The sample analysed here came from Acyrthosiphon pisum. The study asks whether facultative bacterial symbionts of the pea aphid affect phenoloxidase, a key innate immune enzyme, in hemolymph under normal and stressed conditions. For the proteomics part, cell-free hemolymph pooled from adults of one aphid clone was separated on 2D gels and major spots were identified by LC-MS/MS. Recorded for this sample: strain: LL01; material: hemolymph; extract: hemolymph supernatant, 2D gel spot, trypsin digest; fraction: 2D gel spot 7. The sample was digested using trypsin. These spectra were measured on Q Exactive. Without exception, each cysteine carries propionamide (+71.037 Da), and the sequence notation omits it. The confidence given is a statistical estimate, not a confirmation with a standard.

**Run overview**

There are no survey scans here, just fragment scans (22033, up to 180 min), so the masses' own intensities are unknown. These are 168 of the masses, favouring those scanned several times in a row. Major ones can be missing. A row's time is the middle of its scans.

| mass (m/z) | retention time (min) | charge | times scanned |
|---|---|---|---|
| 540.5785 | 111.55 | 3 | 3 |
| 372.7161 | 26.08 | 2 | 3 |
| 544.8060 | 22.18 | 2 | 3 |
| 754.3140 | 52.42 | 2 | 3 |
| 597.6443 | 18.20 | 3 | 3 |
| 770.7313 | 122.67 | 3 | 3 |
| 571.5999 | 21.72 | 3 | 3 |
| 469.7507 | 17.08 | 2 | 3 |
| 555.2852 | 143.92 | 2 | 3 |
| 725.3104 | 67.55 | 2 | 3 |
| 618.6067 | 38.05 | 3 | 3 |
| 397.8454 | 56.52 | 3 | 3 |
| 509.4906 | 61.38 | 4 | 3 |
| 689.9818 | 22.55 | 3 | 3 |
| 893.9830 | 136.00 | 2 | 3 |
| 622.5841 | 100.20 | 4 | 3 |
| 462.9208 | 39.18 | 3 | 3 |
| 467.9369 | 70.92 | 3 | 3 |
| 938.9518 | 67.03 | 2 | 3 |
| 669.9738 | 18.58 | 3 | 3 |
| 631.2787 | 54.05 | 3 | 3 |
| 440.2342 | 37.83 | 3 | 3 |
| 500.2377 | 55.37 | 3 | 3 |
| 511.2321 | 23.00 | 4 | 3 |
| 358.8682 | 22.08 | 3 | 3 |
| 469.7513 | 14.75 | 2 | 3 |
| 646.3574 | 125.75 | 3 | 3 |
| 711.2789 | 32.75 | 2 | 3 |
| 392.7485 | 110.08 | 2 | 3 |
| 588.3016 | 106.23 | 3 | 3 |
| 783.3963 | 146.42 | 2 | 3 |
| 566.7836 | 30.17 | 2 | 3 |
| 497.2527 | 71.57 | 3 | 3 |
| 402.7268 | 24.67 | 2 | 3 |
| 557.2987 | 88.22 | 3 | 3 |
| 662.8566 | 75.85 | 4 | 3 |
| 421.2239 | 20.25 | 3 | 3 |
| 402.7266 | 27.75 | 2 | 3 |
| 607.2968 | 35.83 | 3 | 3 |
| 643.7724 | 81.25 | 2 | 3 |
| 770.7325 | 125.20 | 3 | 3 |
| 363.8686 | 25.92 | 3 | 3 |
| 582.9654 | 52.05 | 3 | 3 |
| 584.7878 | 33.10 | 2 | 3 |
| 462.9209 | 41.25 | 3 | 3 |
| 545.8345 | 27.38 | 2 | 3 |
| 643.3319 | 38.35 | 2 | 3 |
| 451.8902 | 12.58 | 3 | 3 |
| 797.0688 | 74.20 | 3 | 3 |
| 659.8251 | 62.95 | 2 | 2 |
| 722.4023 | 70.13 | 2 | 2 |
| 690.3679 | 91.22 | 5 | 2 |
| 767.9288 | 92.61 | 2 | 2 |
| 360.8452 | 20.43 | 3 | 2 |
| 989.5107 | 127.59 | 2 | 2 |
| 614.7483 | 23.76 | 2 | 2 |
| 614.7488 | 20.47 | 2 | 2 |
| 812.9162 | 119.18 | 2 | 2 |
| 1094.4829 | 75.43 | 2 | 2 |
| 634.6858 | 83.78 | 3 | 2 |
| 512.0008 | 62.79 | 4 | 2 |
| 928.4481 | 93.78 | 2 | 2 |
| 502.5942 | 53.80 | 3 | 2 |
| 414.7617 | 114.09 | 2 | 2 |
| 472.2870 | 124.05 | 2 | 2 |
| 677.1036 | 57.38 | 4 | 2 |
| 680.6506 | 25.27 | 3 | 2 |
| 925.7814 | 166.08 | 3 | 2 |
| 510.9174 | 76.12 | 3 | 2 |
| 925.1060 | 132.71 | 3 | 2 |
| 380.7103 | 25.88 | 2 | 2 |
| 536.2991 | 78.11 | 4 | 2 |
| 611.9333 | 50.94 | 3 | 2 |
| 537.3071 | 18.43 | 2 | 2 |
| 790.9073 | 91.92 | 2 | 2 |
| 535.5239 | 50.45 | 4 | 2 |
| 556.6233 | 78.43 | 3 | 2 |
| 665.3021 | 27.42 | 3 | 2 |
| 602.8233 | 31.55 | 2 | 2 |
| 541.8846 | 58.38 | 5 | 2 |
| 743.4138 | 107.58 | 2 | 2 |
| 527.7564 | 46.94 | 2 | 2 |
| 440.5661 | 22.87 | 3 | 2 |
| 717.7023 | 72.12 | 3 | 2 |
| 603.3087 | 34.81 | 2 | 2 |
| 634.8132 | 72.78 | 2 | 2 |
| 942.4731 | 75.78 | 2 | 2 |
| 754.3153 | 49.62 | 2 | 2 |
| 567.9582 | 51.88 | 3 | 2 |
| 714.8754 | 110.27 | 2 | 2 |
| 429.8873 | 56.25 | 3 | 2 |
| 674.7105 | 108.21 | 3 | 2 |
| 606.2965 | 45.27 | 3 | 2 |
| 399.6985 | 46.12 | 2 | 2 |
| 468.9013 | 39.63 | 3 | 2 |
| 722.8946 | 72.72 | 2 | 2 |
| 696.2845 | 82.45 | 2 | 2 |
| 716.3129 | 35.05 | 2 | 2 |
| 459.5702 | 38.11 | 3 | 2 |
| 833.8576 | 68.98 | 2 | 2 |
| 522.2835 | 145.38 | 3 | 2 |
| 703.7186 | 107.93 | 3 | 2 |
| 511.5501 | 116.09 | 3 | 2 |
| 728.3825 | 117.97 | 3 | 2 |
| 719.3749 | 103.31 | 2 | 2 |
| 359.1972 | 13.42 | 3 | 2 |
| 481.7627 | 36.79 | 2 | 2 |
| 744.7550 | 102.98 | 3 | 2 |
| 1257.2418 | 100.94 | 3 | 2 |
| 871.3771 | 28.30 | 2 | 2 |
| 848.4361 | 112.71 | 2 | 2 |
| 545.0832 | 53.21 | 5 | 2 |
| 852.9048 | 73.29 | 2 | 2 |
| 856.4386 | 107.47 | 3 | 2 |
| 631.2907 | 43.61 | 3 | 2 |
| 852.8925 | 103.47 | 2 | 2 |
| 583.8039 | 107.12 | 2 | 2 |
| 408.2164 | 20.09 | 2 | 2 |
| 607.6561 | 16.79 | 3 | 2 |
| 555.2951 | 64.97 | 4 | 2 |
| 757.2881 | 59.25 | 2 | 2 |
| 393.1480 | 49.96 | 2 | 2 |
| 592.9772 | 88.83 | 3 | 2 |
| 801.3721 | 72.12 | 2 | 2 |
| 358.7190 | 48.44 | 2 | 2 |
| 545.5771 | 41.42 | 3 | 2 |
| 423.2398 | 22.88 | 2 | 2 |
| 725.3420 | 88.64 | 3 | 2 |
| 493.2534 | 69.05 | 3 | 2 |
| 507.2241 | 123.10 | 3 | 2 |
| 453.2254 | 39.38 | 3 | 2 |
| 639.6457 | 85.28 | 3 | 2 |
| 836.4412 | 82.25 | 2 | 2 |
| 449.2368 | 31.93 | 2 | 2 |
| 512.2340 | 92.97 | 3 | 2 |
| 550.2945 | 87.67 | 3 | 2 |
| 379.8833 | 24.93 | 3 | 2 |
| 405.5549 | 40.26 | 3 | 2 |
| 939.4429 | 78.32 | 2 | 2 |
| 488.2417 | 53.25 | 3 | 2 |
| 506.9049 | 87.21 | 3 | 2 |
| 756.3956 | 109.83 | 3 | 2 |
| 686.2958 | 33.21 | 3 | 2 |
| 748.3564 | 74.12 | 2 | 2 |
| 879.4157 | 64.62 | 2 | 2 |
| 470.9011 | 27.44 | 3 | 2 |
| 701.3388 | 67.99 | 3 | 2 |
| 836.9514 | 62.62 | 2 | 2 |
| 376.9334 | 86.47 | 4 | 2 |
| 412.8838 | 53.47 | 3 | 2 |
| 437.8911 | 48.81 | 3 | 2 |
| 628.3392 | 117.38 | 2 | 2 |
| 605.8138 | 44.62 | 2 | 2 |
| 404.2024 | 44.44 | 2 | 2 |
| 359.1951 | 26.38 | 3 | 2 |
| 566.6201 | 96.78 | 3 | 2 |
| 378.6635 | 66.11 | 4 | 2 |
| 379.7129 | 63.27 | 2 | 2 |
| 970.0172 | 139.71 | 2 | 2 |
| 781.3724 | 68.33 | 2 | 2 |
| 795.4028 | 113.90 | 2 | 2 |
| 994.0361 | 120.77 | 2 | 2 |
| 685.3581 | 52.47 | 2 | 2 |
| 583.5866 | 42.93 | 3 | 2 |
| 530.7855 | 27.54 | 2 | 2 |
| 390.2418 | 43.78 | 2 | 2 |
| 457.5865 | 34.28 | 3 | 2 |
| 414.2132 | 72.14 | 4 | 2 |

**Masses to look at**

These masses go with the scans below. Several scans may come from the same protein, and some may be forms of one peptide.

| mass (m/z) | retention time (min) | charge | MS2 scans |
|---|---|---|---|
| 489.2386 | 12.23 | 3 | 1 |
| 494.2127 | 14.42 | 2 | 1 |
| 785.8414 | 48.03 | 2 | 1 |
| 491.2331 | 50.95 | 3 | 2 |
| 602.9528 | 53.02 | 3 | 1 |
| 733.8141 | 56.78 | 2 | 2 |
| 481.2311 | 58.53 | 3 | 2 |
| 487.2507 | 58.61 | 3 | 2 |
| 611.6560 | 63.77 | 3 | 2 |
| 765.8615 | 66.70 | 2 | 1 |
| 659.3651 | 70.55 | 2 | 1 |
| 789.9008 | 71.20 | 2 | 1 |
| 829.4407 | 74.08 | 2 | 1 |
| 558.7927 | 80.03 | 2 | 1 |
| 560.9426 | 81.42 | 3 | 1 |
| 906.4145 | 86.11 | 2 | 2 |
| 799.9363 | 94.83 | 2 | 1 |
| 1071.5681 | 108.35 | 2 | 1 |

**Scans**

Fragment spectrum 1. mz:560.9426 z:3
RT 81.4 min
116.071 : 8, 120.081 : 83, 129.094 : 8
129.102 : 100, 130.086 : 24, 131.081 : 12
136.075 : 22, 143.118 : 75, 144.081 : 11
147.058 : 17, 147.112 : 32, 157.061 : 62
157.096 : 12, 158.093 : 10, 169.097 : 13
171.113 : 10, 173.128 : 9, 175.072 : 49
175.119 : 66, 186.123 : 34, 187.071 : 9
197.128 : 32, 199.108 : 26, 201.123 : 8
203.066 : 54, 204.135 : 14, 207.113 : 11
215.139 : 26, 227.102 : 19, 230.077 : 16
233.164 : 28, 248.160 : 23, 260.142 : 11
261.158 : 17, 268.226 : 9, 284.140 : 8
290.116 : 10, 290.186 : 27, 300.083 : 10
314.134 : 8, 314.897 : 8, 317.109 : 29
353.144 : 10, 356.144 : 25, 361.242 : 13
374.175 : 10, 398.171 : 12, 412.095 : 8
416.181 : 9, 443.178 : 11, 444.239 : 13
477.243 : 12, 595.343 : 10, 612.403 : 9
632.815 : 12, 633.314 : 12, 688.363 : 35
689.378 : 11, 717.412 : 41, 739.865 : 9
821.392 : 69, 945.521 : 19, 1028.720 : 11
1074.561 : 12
Best match: SDNVCLRPWSFER selected as M+1
P(correct): 0.60
From: Cuticlin-1 (A0A8R2A5S8), if the peptide is right
Identified fragments:
| m/z | ion |
|---|---|
| 120.081 | immonium F |
| 158.093 | y1-NH3 |
| 175.072 | a2 |
| 175.119 | y1 |
| 203.066 | b2 |
| 300.083 | b3-NH3 |
| 317.109 | b3 |
| 398.171 | b4-H2O |
| 416.181 | b4 |
| 444.239 | internal CLR |
| 632.815 | y9^2 |
| 633.314 | y9^2 M+1 |
| 821.392 | y6 |

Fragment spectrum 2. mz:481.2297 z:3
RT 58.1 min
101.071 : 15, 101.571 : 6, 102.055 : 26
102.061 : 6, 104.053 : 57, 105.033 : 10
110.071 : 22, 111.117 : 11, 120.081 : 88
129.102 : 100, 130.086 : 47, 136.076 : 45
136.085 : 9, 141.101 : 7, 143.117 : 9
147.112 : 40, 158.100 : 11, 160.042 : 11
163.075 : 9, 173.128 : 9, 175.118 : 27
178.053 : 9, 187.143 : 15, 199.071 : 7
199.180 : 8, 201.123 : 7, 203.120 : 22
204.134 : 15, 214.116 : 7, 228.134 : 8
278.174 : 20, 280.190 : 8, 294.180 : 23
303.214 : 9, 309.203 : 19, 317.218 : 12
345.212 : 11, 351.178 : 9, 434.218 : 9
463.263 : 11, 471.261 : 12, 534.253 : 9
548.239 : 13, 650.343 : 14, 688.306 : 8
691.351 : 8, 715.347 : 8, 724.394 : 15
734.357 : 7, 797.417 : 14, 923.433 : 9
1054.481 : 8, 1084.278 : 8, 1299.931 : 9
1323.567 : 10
Best match: unknown

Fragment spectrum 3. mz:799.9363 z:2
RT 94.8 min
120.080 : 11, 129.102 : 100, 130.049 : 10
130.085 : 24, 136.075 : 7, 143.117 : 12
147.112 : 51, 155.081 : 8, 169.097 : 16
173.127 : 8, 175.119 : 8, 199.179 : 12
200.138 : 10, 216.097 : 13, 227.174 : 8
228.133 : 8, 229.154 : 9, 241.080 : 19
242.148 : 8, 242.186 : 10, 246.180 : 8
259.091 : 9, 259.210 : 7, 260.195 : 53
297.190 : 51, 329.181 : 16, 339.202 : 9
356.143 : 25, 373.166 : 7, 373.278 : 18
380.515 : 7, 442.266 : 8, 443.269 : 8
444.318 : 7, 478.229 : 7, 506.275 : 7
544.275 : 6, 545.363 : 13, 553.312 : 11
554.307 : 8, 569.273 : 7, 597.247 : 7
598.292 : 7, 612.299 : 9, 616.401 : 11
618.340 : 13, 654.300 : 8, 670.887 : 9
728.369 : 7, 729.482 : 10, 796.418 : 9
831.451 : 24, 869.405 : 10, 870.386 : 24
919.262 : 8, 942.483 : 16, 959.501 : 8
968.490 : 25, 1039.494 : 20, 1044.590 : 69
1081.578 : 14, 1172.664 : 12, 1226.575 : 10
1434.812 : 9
Best match: (ac)-SEPAKGEELATAILK
P(correct): 0.99
From: vesicle-fusing ATPase (A0A8R2A7T7)
Identified fragments:
| m/z | ion |
|---|---|
| 129.102 | y1-H2O |
| 130.049 | b1 |
| 130.085 | y1-NH3 |
| 147.112 | y1 |
| 241.080 | b2-H2O |
| 242.186 | y2-H2O |
| 259.091 | b2 |
| 260.195 | y2 |
| 297.190 | internal PAK |
| 356.143 | b3 |
| 373.278 | y3 |
| 444.318 | y4 |
| 545.363 | y5 |
| 569.273 | b11-H2O^2 |
| 612.299 | b6 |
| 616.401 | y6 |
| 670.887 | y13^2 |
| 729.482 | y7 |
| 870.386 | b8 |
| 1044.590 | y10 |
| 1226.575 | b12 |

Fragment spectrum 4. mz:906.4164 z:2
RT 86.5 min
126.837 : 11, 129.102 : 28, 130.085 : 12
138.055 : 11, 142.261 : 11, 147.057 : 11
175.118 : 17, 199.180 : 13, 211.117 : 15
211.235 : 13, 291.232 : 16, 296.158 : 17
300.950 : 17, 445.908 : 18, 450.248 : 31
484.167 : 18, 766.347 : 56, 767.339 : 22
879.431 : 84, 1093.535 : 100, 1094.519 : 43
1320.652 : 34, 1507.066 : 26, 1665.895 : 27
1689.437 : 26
Best match: SETCNIDVLNSDQFR
P(correct): 0.90
From: Cuticlin-1 (A0A8R2A5S8)
Identified fragments:
| m/z | ion |
|---|---|
| 175.118 | y1 |
| 450.248 | y3 |
| 766.347 | y6 |
| 879.431 | y7 |
| 1093.535 | y9 |
| 1320.652 | y11 |

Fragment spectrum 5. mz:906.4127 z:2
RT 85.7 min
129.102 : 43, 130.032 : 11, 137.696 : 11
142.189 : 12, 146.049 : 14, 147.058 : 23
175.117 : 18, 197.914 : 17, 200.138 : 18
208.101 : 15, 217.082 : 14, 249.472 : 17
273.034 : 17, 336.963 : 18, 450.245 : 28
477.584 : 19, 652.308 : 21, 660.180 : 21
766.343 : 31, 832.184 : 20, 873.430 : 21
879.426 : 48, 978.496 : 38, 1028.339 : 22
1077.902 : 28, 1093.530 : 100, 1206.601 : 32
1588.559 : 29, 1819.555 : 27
Same precursor as scan 4. The peaks in common include that scan's y1, y3, y6, y7 and y9.
Best match: SETCNIDVLNSDQFR
P(correct): 0.99
From: Cuticlin-1 (A0A8R2A5S8)
Identified fragments:
| m/z | ion |
|---|---|
| 175.117 | y1 |
| 217.082 | b2 |
| 450.245 | y3 |
| 652.308 | y5 |
| 766.343 | y6 |
| 879.426 | y7 |
| 978.496 | y8 |
| 1093.530 | y9 |
| 1206.601 | y10 |

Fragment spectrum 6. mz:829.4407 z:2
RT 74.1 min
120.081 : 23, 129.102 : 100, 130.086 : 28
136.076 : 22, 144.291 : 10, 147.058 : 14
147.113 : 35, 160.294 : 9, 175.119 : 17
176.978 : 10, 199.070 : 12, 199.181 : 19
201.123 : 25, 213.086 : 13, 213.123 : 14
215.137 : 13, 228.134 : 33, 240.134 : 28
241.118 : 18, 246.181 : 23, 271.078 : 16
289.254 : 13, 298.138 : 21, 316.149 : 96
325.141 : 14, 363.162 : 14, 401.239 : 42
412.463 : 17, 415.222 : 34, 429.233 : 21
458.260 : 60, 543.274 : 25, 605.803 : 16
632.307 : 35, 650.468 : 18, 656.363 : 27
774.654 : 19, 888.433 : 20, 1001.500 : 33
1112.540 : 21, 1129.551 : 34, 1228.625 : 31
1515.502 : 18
Best match: ISDIVQIQQCPDVK selected as M+1
P(correct): 0.99
From: vesicle-fusing ATPase (A0A8R2A7T7)
Identified fragments:
| m/z | ion |
|---|---|
| 129.102 | y1-H2O |
| 130.086 | y1-NH3 |
| 147.113 | y1 |
| 201.123 | b2 |
| 213.086 | internal PD |
| 228.134 | internal VQ |
| 246.181 | y2 |
| 298.138 | b3-H2O |
| 316.149 | b3 |
| 401.239 | a4 |
| 429.233 | b4 |
| 458.260 | y4 |
| 632.307 | y5 |
| 656.363 | b6 |
| 1001.500 | y8 |
| 1112.540 | y9-NH3 |
| 1228.625 | y10 |

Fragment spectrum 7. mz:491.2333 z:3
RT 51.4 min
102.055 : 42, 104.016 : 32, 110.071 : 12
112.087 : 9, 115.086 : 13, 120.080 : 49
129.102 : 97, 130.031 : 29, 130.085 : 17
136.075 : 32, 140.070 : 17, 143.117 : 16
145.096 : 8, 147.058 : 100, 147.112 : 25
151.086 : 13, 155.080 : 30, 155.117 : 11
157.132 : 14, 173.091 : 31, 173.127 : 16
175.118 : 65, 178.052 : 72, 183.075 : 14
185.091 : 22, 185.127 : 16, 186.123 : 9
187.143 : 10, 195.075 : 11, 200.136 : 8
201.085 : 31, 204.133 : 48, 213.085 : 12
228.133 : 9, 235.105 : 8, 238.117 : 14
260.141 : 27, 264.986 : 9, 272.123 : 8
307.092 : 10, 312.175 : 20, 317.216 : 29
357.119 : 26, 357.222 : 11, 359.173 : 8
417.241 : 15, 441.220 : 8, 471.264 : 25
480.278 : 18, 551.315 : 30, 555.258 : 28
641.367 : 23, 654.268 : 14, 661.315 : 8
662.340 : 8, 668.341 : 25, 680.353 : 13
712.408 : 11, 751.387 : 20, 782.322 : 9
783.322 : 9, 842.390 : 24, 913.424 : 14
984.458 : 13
Best match: EACLAACLNEHR
P(correct): 0.99
From: Cuticlin-1 (A0A8R2A5S8)
Identified fragments:
| m/z | ion |
|---|---|
| 102.055 | a1 |
| 110.071 | immonium H |
| 112.087 | immonium R-NH3 |
| 173.091 | a2 |
| 175.118 | y1 |
| 183.075 | b2-H2O |
| 201.085 | b2 |
| 312.175 | y2 |
| 357.119 | b3-H2O |
| 359.173 | internal ACL |
| 441.220 | y3 |
| 555.258 | y4 |
| 668.341 | y5 |
| 842.390 | y6 |
| 913.424 | y7 |
| 984.458 | y8 |

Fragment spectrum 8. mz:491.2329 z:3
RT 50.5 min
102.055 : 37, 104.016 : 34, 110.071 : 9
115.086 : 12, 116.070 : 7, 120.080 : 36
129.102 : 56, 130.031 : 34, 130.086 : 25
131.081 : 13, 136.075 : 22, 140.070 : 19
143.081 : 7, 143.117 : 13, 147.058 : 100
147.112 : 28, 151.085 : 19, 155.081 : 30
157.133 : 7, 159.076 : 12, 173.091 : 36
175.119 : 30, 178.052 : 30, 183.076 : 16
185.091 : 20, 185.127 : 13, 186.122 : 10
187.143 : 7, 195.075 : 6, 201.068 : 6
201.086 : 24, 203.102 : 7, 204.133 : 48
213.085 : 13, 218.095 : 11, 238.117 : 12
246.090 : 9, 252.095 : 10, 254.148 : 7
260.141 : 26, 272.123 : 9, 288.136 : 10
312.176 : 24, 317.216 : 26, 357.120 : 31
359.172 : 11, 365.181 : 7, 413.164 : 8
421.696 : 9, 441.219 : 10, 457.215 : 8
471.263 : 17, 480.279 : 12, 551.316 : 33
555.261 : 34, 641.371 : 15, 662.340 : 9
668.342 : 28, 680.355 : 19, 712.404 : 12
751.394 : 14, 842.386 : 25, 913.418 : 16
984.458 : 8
The same precursor as scan 7. The peaks in common include that scan's y1, y2, y3, y4, y5, y6, y7 and y8.
Best match: EACLAACLNEHR
P(correct): 0.99
From: Cuticlin-1 (A0A8R2A5S8)
Identified fragments:
| m/z | ion |
|---|---|
| 102.055 | a1 |
| 110.071 | immonium H |
| 173.091 | a2 |
| 175.119 | y1 |
| 183.076 | b2-H2O |
| 201.086 | b2 |
| 312.176 | y2 |
| 357.120 | b3-H2O |
| 359.172 | internal ACL |
| 421.696 | y6^2 |
| 441.219 | y3 |
| 457.215 | y7^2 |
| 555.261 | y4 |
| 668.342 | y5 |
| 842.386 | y6 |
| 913.418 | y7 |
| 984.458 | y8 |

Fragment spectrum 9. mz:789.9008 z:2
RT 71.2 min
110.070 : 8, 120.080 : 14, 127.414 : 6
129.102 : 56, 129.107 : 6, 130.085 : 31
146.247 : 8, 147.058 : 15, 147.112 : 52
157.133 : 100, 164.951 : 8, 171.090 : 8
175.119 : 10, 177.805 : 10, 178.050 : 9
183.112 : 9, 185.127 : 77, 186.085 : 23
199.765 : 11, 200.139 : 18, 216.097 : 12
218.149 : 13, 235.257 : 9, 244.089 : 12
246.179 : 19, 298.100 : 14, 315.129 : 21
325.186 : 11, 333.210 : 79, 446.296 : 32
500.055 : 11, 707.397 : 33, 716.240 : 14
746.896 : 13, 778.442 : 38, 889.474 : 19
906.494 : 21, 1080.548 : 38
Best match: AIANECQANFISVK
P(correct): 0.99
From: vesicle-fusing ATPase (A0A8R2A7T7)
Identified fragments:
| m/z | ion |
|---|---|
| 120.080 | immonium F |
| 129.102 | y1-H2O |
| 130.085 | y1-NH3 |
| 147.112 | y1 |
| 157.133 | a2 |
| 185.127 | b2 |
| 186.085 | internal AN |
| 216.097 | internal NE-CO |
| 244.089 | internal NE |
| 246.179 | y2 |
| 315.129 | internal ANE |
| 333.210 | y3 |
| 446.296 | y4 |
| 707.397 | y6 |
| 778.442 | y7 |
| 889.474 | y8-NH3 |
| 906.494 | y8 |
| 1080.548 | y9 |

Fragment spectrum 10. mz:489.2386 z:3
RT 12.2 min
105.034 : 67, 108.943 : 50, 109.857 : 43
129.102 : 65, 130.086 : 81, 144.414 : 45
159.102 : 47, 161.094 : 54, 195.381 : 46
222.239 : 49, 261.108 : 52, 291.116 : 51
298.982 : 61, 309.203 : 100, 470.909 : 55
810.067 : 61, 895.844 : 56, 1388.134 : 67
Best match: KTNRQSWDESSK
P(correct): 0.55
From: Cleavage and polyadenylation specificity factor subunit 2 (A0A8R2NSR6), if the peptide is right
Identified fragments:
| m/z | ion |
|---|---|
| 129.102 | y1-H2O |
| 130.086 | y1-NH3 |
| 161.094 | y3^2 |

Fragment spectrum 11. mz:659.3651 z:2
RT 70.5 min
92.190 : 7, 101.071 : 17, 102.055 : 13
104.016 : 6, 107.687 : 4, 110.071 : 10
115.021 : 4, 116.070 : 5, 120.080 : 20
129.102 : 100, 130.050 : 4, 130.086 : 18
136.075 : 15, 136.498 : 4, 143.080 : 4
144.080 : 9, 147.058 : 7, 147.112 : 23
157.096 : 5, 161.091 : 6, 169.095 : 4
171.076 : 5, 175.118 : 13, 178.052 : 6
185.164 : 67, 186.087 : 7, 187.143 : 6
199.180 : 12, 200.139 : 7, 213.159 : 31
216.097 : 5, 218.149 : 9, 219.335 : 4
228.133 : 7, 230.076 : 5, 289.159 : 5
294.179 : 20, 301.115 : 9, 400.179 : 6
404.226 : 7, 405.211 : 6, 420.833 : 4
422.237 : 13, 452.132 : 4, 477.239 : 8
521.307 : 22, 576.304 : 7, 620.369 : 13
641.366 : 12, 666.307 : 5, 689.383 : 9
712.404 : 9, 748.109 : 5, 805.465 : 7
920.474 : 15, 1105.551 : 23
Best match: VLGQDNAVVQFK
P(correct): 0.99
From: Ubiquitin-like domain-containing protein (A0A8R2D4Q8)
Identified fragments:
| m/z | ion |
|---|---|
| 101.071 | immonium Q |
| 120.080 | immonium F |
| 129.102 | y1-H2O |
| 130.086 | y1-NH3 |
| 147.112 | y1 |
| 185.164 | a2 |
| 186.087 | internal GQ |
| 200.139 | internal VQ-CO |
| 213.159 | b2 |
| 228.133 | internal VQ |
| 230.076 | internal DN |
| 294.179 | y2 |
| 301.115 | internal GQD |
| 400.179 | internal DNAV |
| 404.226 | y3-H2O |
| 405.211 | y3-NH3 |
| 422.237 | y3 |
| 521.307 | y4 |
| 620.369 | y5 |
| 805.465 | y7 |
| 920.474 | y8 |
| 1105.551 | y10 |

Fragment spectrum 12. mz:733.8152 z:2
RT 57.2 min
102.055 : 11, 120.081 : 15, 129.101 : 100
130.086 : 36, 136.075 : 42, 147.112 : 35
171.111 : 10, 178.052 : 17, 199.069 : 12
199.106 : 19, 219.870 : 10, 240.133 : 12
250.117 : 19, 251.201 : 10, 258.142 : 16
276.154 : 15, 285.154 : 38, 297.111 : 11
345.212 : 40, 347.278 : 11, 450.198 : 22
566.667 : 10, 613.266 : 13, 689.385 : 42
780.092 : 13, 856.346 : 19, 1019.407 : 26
Best match: IGNYYENYCEK
P(correct): 0.99
From: Cuticlin-1 (A0A8R2A5S8)
Identified fragments:
| m/z | ion |
|---|---|
| 102.055 | immonium E |
| 129.101 | y1-H2O |
| 130.086 | y1-NH3 |
| 136.075 | immonium Y |
| 147.112 | y1 |
| 171.111 | b2 |
| 258.142 | y2-H2O |
| 276.154 | y2 |
| 285.154 | b3 |
| 450.198 | y3 |
| 613.266 | y4 |
| 856.346 | y6 |
| 1019.407 | y7 |

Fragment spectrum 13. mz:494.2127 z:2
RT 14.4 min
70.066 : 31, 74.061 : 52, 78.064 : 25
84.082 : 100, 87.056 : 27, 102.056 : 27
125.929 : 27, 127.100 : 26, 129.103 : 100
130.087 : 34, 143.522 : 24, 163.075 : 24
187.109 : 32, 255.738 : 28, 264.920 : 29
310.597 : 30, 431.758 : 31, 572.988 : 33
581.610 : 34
Best match: TM(ox)TGEYNR
P(correct): 0.40
From: DUF5641 domain-containing protein (A0A8R2H5X9), if the peptide is right
Identified fragments:
| m/z | ion |
|---|---|
| 74.061 | a1 |
| 87.056 | immonium N |
| 102.056 | immonium E |

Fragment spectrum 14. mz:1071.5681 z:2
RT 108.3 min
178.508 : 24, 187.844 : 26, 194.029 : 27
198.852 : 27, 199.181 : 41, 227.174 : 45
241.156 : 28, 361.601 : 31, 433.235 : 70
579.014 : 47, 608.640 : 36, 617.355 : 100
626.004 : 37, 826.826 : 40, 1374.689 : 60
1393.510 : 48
Best match: LIVEEAINDDNSVIALSQAK
P(correct): 0.60
From: vesicle-fusing ATPase (A0A8R2A7T7), if the peptide is right
Identified fragments:
| m/z | ion |
|---|---|
| 199.181 | a2 |
| 227.174 | b2 |
| 433.235 | y4 |
| 617.355 | y6 |
| 1374.689 | y13 |

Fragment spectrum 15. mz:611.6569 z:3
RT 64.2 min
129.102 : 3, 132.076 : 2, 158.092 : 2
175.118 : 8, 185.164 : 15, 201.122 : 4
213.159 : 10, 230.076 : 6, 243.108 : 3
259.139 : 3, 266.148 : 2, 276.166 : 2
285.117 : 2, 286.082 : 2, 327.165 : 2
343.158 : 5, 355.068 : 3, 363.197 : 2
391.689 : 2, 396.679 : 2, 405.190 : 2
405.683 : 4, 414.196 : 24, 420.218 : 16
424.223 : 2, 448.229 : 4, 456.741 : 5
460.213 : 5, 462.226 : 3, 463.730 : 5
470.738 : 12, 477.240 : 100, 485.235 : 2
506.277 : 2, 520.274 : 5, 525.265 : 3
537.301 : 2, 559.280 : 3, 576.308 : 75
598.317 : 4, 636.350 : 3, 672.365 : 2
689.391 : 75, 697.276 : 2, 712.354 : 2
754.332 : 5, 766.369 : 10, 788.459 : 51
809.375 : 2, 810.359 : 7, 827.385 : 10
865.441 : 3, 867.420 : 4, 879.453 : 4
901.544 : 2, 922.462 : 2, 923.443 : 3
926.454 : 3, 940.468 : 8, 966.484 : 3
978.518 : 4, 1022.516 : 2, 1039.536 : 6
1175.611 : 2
Best match: not identified

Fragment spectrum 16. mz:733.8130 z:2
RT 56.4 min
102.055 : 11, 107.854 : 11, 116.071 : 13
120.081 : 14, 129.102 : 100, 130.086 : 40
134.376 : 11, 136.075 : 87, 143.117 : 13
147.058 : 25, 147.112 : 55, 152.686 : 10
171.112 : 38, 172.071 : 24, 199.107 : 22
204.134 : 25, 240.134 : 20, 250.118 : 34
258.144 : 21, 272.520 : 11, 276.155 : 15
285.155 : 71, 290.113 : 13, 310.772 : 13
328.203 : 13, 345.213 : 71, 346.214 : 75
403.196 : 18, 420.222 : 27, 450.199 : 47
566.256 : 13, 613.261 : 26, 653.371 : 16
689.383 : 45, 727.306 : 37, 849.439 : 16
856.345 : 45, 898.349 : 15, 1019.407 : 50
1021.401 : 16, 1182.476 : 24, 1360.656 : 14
The same precursor as scan 12. Recurring here: scan 12's b2, b3, y1, y2, y3, y4, y6 and y7.
Best match: IGNYYENYCEK
P(correct): 0.99
From: Cuticlin-1 (A0A8R2A5S8)
Identified fragments:
| m/z | ion |
|---|---|
| 102.055 | immonium E |
| 129.102 | y1-H2O |
| 130.086 | y1-NH3 |
| 136.075 | immonium Y |
| 143.117 | a2 |
| 147.112 | y1 |
| 171.112 | b2 |
| 172.071 | internal GN |
| 258.144 | y2-H2O |
| 276.155 | y2 |
| 285.155 | b3 |
| 450.199 | y3 |
| 613.261 | y4 |
| 727.306 | y5 |
| 856.345 | y6 |
| 1019.407 | y7 |
| 1182.476 | y8 |

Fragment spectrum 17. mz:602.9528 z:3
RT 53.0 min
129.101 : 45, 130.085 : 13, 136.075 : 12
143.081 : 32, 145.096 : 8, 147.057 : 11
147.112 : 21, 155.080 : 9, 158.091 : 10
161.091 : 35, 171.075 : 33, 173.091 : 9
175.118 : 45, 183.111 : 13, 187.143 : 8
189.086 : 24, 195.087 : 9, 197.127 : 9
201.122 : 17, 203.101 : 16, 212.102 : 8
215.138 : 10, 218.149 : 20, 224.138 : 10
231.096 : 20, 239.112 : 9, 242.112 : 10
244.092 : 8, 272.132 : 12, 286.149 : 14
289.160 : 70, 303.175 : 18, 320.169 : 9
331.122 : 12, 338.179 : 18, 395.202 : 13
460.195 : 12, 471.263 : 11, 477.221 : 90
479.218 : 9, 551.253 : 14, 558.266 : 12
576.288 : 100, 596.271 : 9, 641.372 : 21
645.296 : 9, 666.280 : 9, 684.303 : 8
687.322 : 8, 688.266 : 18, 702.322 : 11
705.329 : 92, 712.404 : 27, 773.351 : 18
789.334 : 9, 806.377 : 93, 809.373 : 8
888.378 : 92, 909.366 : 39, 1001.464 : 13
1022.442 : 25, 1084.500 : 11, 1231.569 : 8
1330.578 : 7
Best match: VTHGYSGADLTEVCQR
P(correct): 0.99
From: vesicle-fusing ATPase (A0A8R2A7T7)
Identified fragments:
| m/z | ion |
|---|---|
| 136.075 | immonium Y |
| 158.091 | y1-NH3 |
| 175.118 | y1 |
| 183.111 | b2-H2O |
| 187.143 | internal LT-CO |
| 195.087 | internal HG |
| 197.127 | internal LT-H2O |
| 201.122 | b2 |
| 203.101 | internal TE-CO |
| 215.138 | internal LT |
| 231.096 | internal TE |
| 239.112 | y3^2 |
| 244.092 | internal GAD |
| 286.149 | y2-NH3 |
| 303.175 | y2 |
| 320.169 | b3-H2O |
| 331.122 | internal SGAD |
| 338.179 | b3 |
| 395.202 | b4 |
| 460.195 | y3-NH3 |
| 477.221 | y3 |
| 558.266 | b5 |
| 576.288 | y4 |
| 645.296 | b6 |
| 684.303 | b7-H2O |
| 687.322 | y5-H2O |
| 702.322 | b7 |
| 705.329 | y5 |
| 773.351 | b8 |
| 806.377 | y6 |
| 888.378 | b9 |
| 1001.464 | b10 |
| 1084.500 | b11-H2O |

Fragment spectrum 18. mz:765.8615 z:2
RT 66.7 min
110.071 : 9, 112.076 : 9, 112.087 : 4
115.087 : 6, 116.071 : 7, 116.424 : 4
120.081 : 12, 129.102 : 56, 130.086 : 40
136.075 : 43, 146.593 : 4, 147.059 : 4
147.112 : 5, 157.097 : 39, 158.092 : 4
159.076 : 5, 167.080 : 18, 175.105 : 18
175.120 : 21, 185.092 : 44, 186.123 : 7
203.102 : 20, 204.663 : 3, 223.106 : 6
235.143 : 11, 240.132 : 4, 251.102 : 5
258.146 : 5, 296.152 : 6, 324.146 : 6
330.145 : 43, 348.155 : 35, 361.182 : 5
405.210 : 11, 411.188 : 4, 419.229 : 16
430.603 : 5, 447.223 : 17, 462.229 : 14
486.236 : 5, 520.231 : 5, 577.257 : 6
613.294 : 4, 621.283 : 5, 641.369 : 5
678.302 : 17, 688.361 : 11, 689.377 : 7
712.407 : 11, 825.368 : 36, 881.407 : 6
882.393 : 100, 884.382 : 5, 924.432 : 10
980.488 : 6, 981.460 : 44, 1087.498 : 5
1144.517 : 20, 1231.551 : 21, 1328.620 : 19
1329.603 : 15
Best match: unidentified

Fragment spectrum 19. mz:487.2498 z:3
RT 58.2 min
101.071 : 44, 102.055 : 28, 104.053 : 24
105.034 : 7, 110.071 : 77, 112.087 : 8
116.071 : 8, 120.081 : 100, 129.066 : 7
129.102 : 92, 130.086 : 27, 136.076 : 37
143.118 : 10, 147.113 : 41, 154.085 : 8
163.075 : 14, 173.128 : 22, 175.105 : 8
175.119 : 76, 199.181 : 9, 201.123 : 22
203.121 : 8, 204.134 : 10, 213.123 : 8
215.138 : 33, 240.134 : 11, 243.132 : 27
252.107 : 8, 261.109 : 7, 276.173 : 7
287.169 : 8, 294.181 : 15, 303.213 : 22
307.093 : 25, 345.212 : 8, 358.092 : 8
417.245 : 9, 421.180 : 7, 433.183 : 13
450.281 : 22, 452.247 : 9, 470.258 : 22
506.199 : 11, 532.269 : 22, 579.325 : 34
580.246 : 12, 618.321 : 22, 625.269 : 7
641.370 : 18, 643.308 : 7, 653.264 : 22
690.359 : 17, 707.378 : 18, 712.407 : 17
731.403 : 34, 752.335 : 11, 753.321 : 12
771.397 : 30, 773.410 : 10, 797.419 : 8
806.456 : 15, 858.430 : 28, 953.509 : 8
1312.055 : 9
Best match: unknown

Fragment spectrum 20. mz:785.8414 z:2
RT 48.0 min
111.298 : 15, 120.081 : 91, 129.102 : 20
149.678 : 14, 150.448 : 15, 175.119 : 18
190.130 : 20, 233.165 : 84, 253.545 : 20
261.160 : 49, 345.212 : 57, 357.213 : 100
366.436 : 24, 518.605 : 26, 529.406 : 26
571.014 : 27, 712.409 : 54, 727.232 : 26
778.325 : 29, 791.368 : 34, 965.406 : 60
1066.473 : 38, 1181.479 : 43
Best match: LFEDTCSNAETNR
P(correct): 0.99
From: Ankyrin repeat domain-containing protein (A0A8R1W2U4)
Identified fragments:
| m/z | ion |
|---|---|
| 120.081 | immonium F |
| 175.119 | y1 |
| 233.165 | a2 |
| 261.160 | b2 |
| 791.368 | y7 |
| 965.406 | y8 |
| 1066.473 | y9 |
| 1181.479 | b10 |

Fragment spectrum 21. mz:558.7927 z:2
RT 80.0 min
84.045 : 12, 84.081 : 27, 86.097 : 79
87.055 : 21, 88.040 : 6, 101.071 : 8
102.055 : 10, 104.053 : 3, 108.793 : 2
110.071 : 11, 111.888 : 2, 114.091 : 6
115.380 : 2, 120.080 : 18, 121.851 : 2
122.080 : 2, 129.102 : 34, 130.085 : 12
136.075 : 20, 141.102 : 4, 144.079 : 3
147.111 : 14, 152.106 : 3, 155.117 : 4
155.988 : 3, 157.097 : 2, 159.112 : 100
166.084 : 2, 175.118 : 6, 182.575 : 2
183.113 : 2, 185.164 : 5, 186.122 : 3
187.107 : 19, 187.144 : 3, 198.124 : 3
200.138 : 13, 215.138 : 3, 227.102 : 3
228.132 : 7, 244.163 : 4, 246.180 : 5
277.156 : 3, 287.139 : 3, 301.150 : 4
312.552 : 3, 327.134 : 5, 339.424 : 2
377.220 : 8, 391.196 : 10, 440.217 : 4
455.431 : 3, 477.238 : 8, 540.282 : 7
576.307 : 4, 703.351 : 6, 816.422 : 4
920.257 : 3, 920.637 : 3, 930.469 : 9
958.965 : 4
Best match: SVNLYYMVK
P(correct): 0.99
From: Cuticlin-1 (A0A8R2A5S8)
Identified fragments:
| m/z | ion |
|---|---|
| 84.081 | immonium K-NH3 |
| 86.097 | immonium L/I |
| 87.055 | immonium N |
| 104.053 | immonium M |
| 129.102 | y1-H2O |
| 130.085 | y1-NH3 |
| 136.075 | immonium Y |
| 147.111 | y1 |
| 159.112 | a2 |
| 187.107 | b2 |
| 200.138 | internal NL-CO |
| 228.132 | internal NL |
| 246.180 | y2 |
| 301.150 | b3 |
| 327.134 | internal YY |
| 377.220 | y3 |
| 391.196 | internal NLY |
| 440.217 | internal LYY |
| 540.282 | y4 |
| 703.351 | y5 |
| 816.422 | y6 |
| 930.469 | y7 |

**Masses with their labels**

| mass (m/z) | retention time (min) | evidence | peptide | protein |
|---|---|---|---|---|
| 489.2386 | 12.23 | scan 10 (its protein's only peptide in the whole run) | KTNRQSWDESSK (uncertain) | Cleavage and polyadenylation specificity factor subunit 2 (A0A8R2NSR6), if the peptide is right (rests on one peptide) |
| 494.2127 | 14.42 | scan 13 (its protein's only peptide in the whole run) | TM(ox)TGEYNR (only a guess) | DUF5641 domain-containing protein (A0A8R2H5X9), if the peptide is right (rests on one peptide) |
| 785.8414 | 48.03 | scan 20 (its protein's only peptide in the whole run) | LFEDTCSNAETNR | Ankyrin repeat domain-containing protein (A0A8R1W2U4) (rests on one peptide) |
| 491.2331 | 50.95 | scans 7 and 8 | EACLAACLNEHR | Cuticlin-1 (A0A8R2A5S8) |
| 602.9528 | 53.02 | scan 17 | VTHGYSGADLTEVCQR | vesicle-fusing ATPase (A0A8R2A7T7) |
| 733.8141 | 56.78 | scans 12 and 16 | IGNYYENYCEK | Cuticlin-1 (A0A8R2A5S8) |
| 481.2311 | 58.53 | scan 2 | unknown | - |
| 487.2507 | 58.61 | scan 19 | unknown | - |
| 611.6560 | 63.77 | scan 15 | unknown | - |
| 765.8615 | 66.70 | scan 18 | unknown | - |
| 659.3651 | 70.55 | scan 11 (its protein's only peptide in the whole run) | VLGQDNAVVQFK | Ubiquitin-like domain-containing protein (A0A8R2D4Q8) (rests on one peptide) |
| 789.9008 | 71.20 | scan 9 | AIANECQANFISVK | vesicle-fusing ATPase (A0A8R2A7T7) |
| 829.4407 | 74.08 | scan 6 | ISDIVQIQQCPDVK selected as M+1 | vesicle-fusing ATPase (A0A8R2A7T7) |
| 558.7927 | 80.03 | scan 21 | SVNLYYMVK | Cuticlin-1 (A0A8R2A5S8) |
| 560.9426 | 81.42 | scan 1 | SDNVCLRPWSFER selected as M+1 (uncertain) | Cuticlin-1 (A0A8R2A5S8), if the peptide is right |
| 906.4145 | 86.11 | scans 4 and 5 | SETCNIDVLNSDQFR | Cuticlin-1 (A0A8R2A5S8) |
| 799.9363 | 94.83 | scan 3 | (ac)-SEPAKGEELATAILK | vesicle-fusing ATPase (A0A8R2A7T7) |
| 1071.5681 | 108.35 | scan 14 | LIVEEAINDDNSVIALSQAK (uncertain) | vesicle-fusing ATPase (A0A8R2A7T7), if the peptide is right |

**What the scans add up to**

- Scans 3, 6, 9 and 17: 4 peptides of vesicle-fusing ATPase (A0A8R2A7T7). These scans cover residues 2-16, 94-107, 528-541 and 676-691 of its 804 residues. Scan 14 may belong here too.
- Scans 4, 5, 7, 8, 12, 16 and 21: 4 peptides of Cuticlin-1 (A0A8R2A5S8). These scans cover residues 107-115, 152-163, 313-323 and 391-405 of its 707 residues. Scan 1 may belong here too.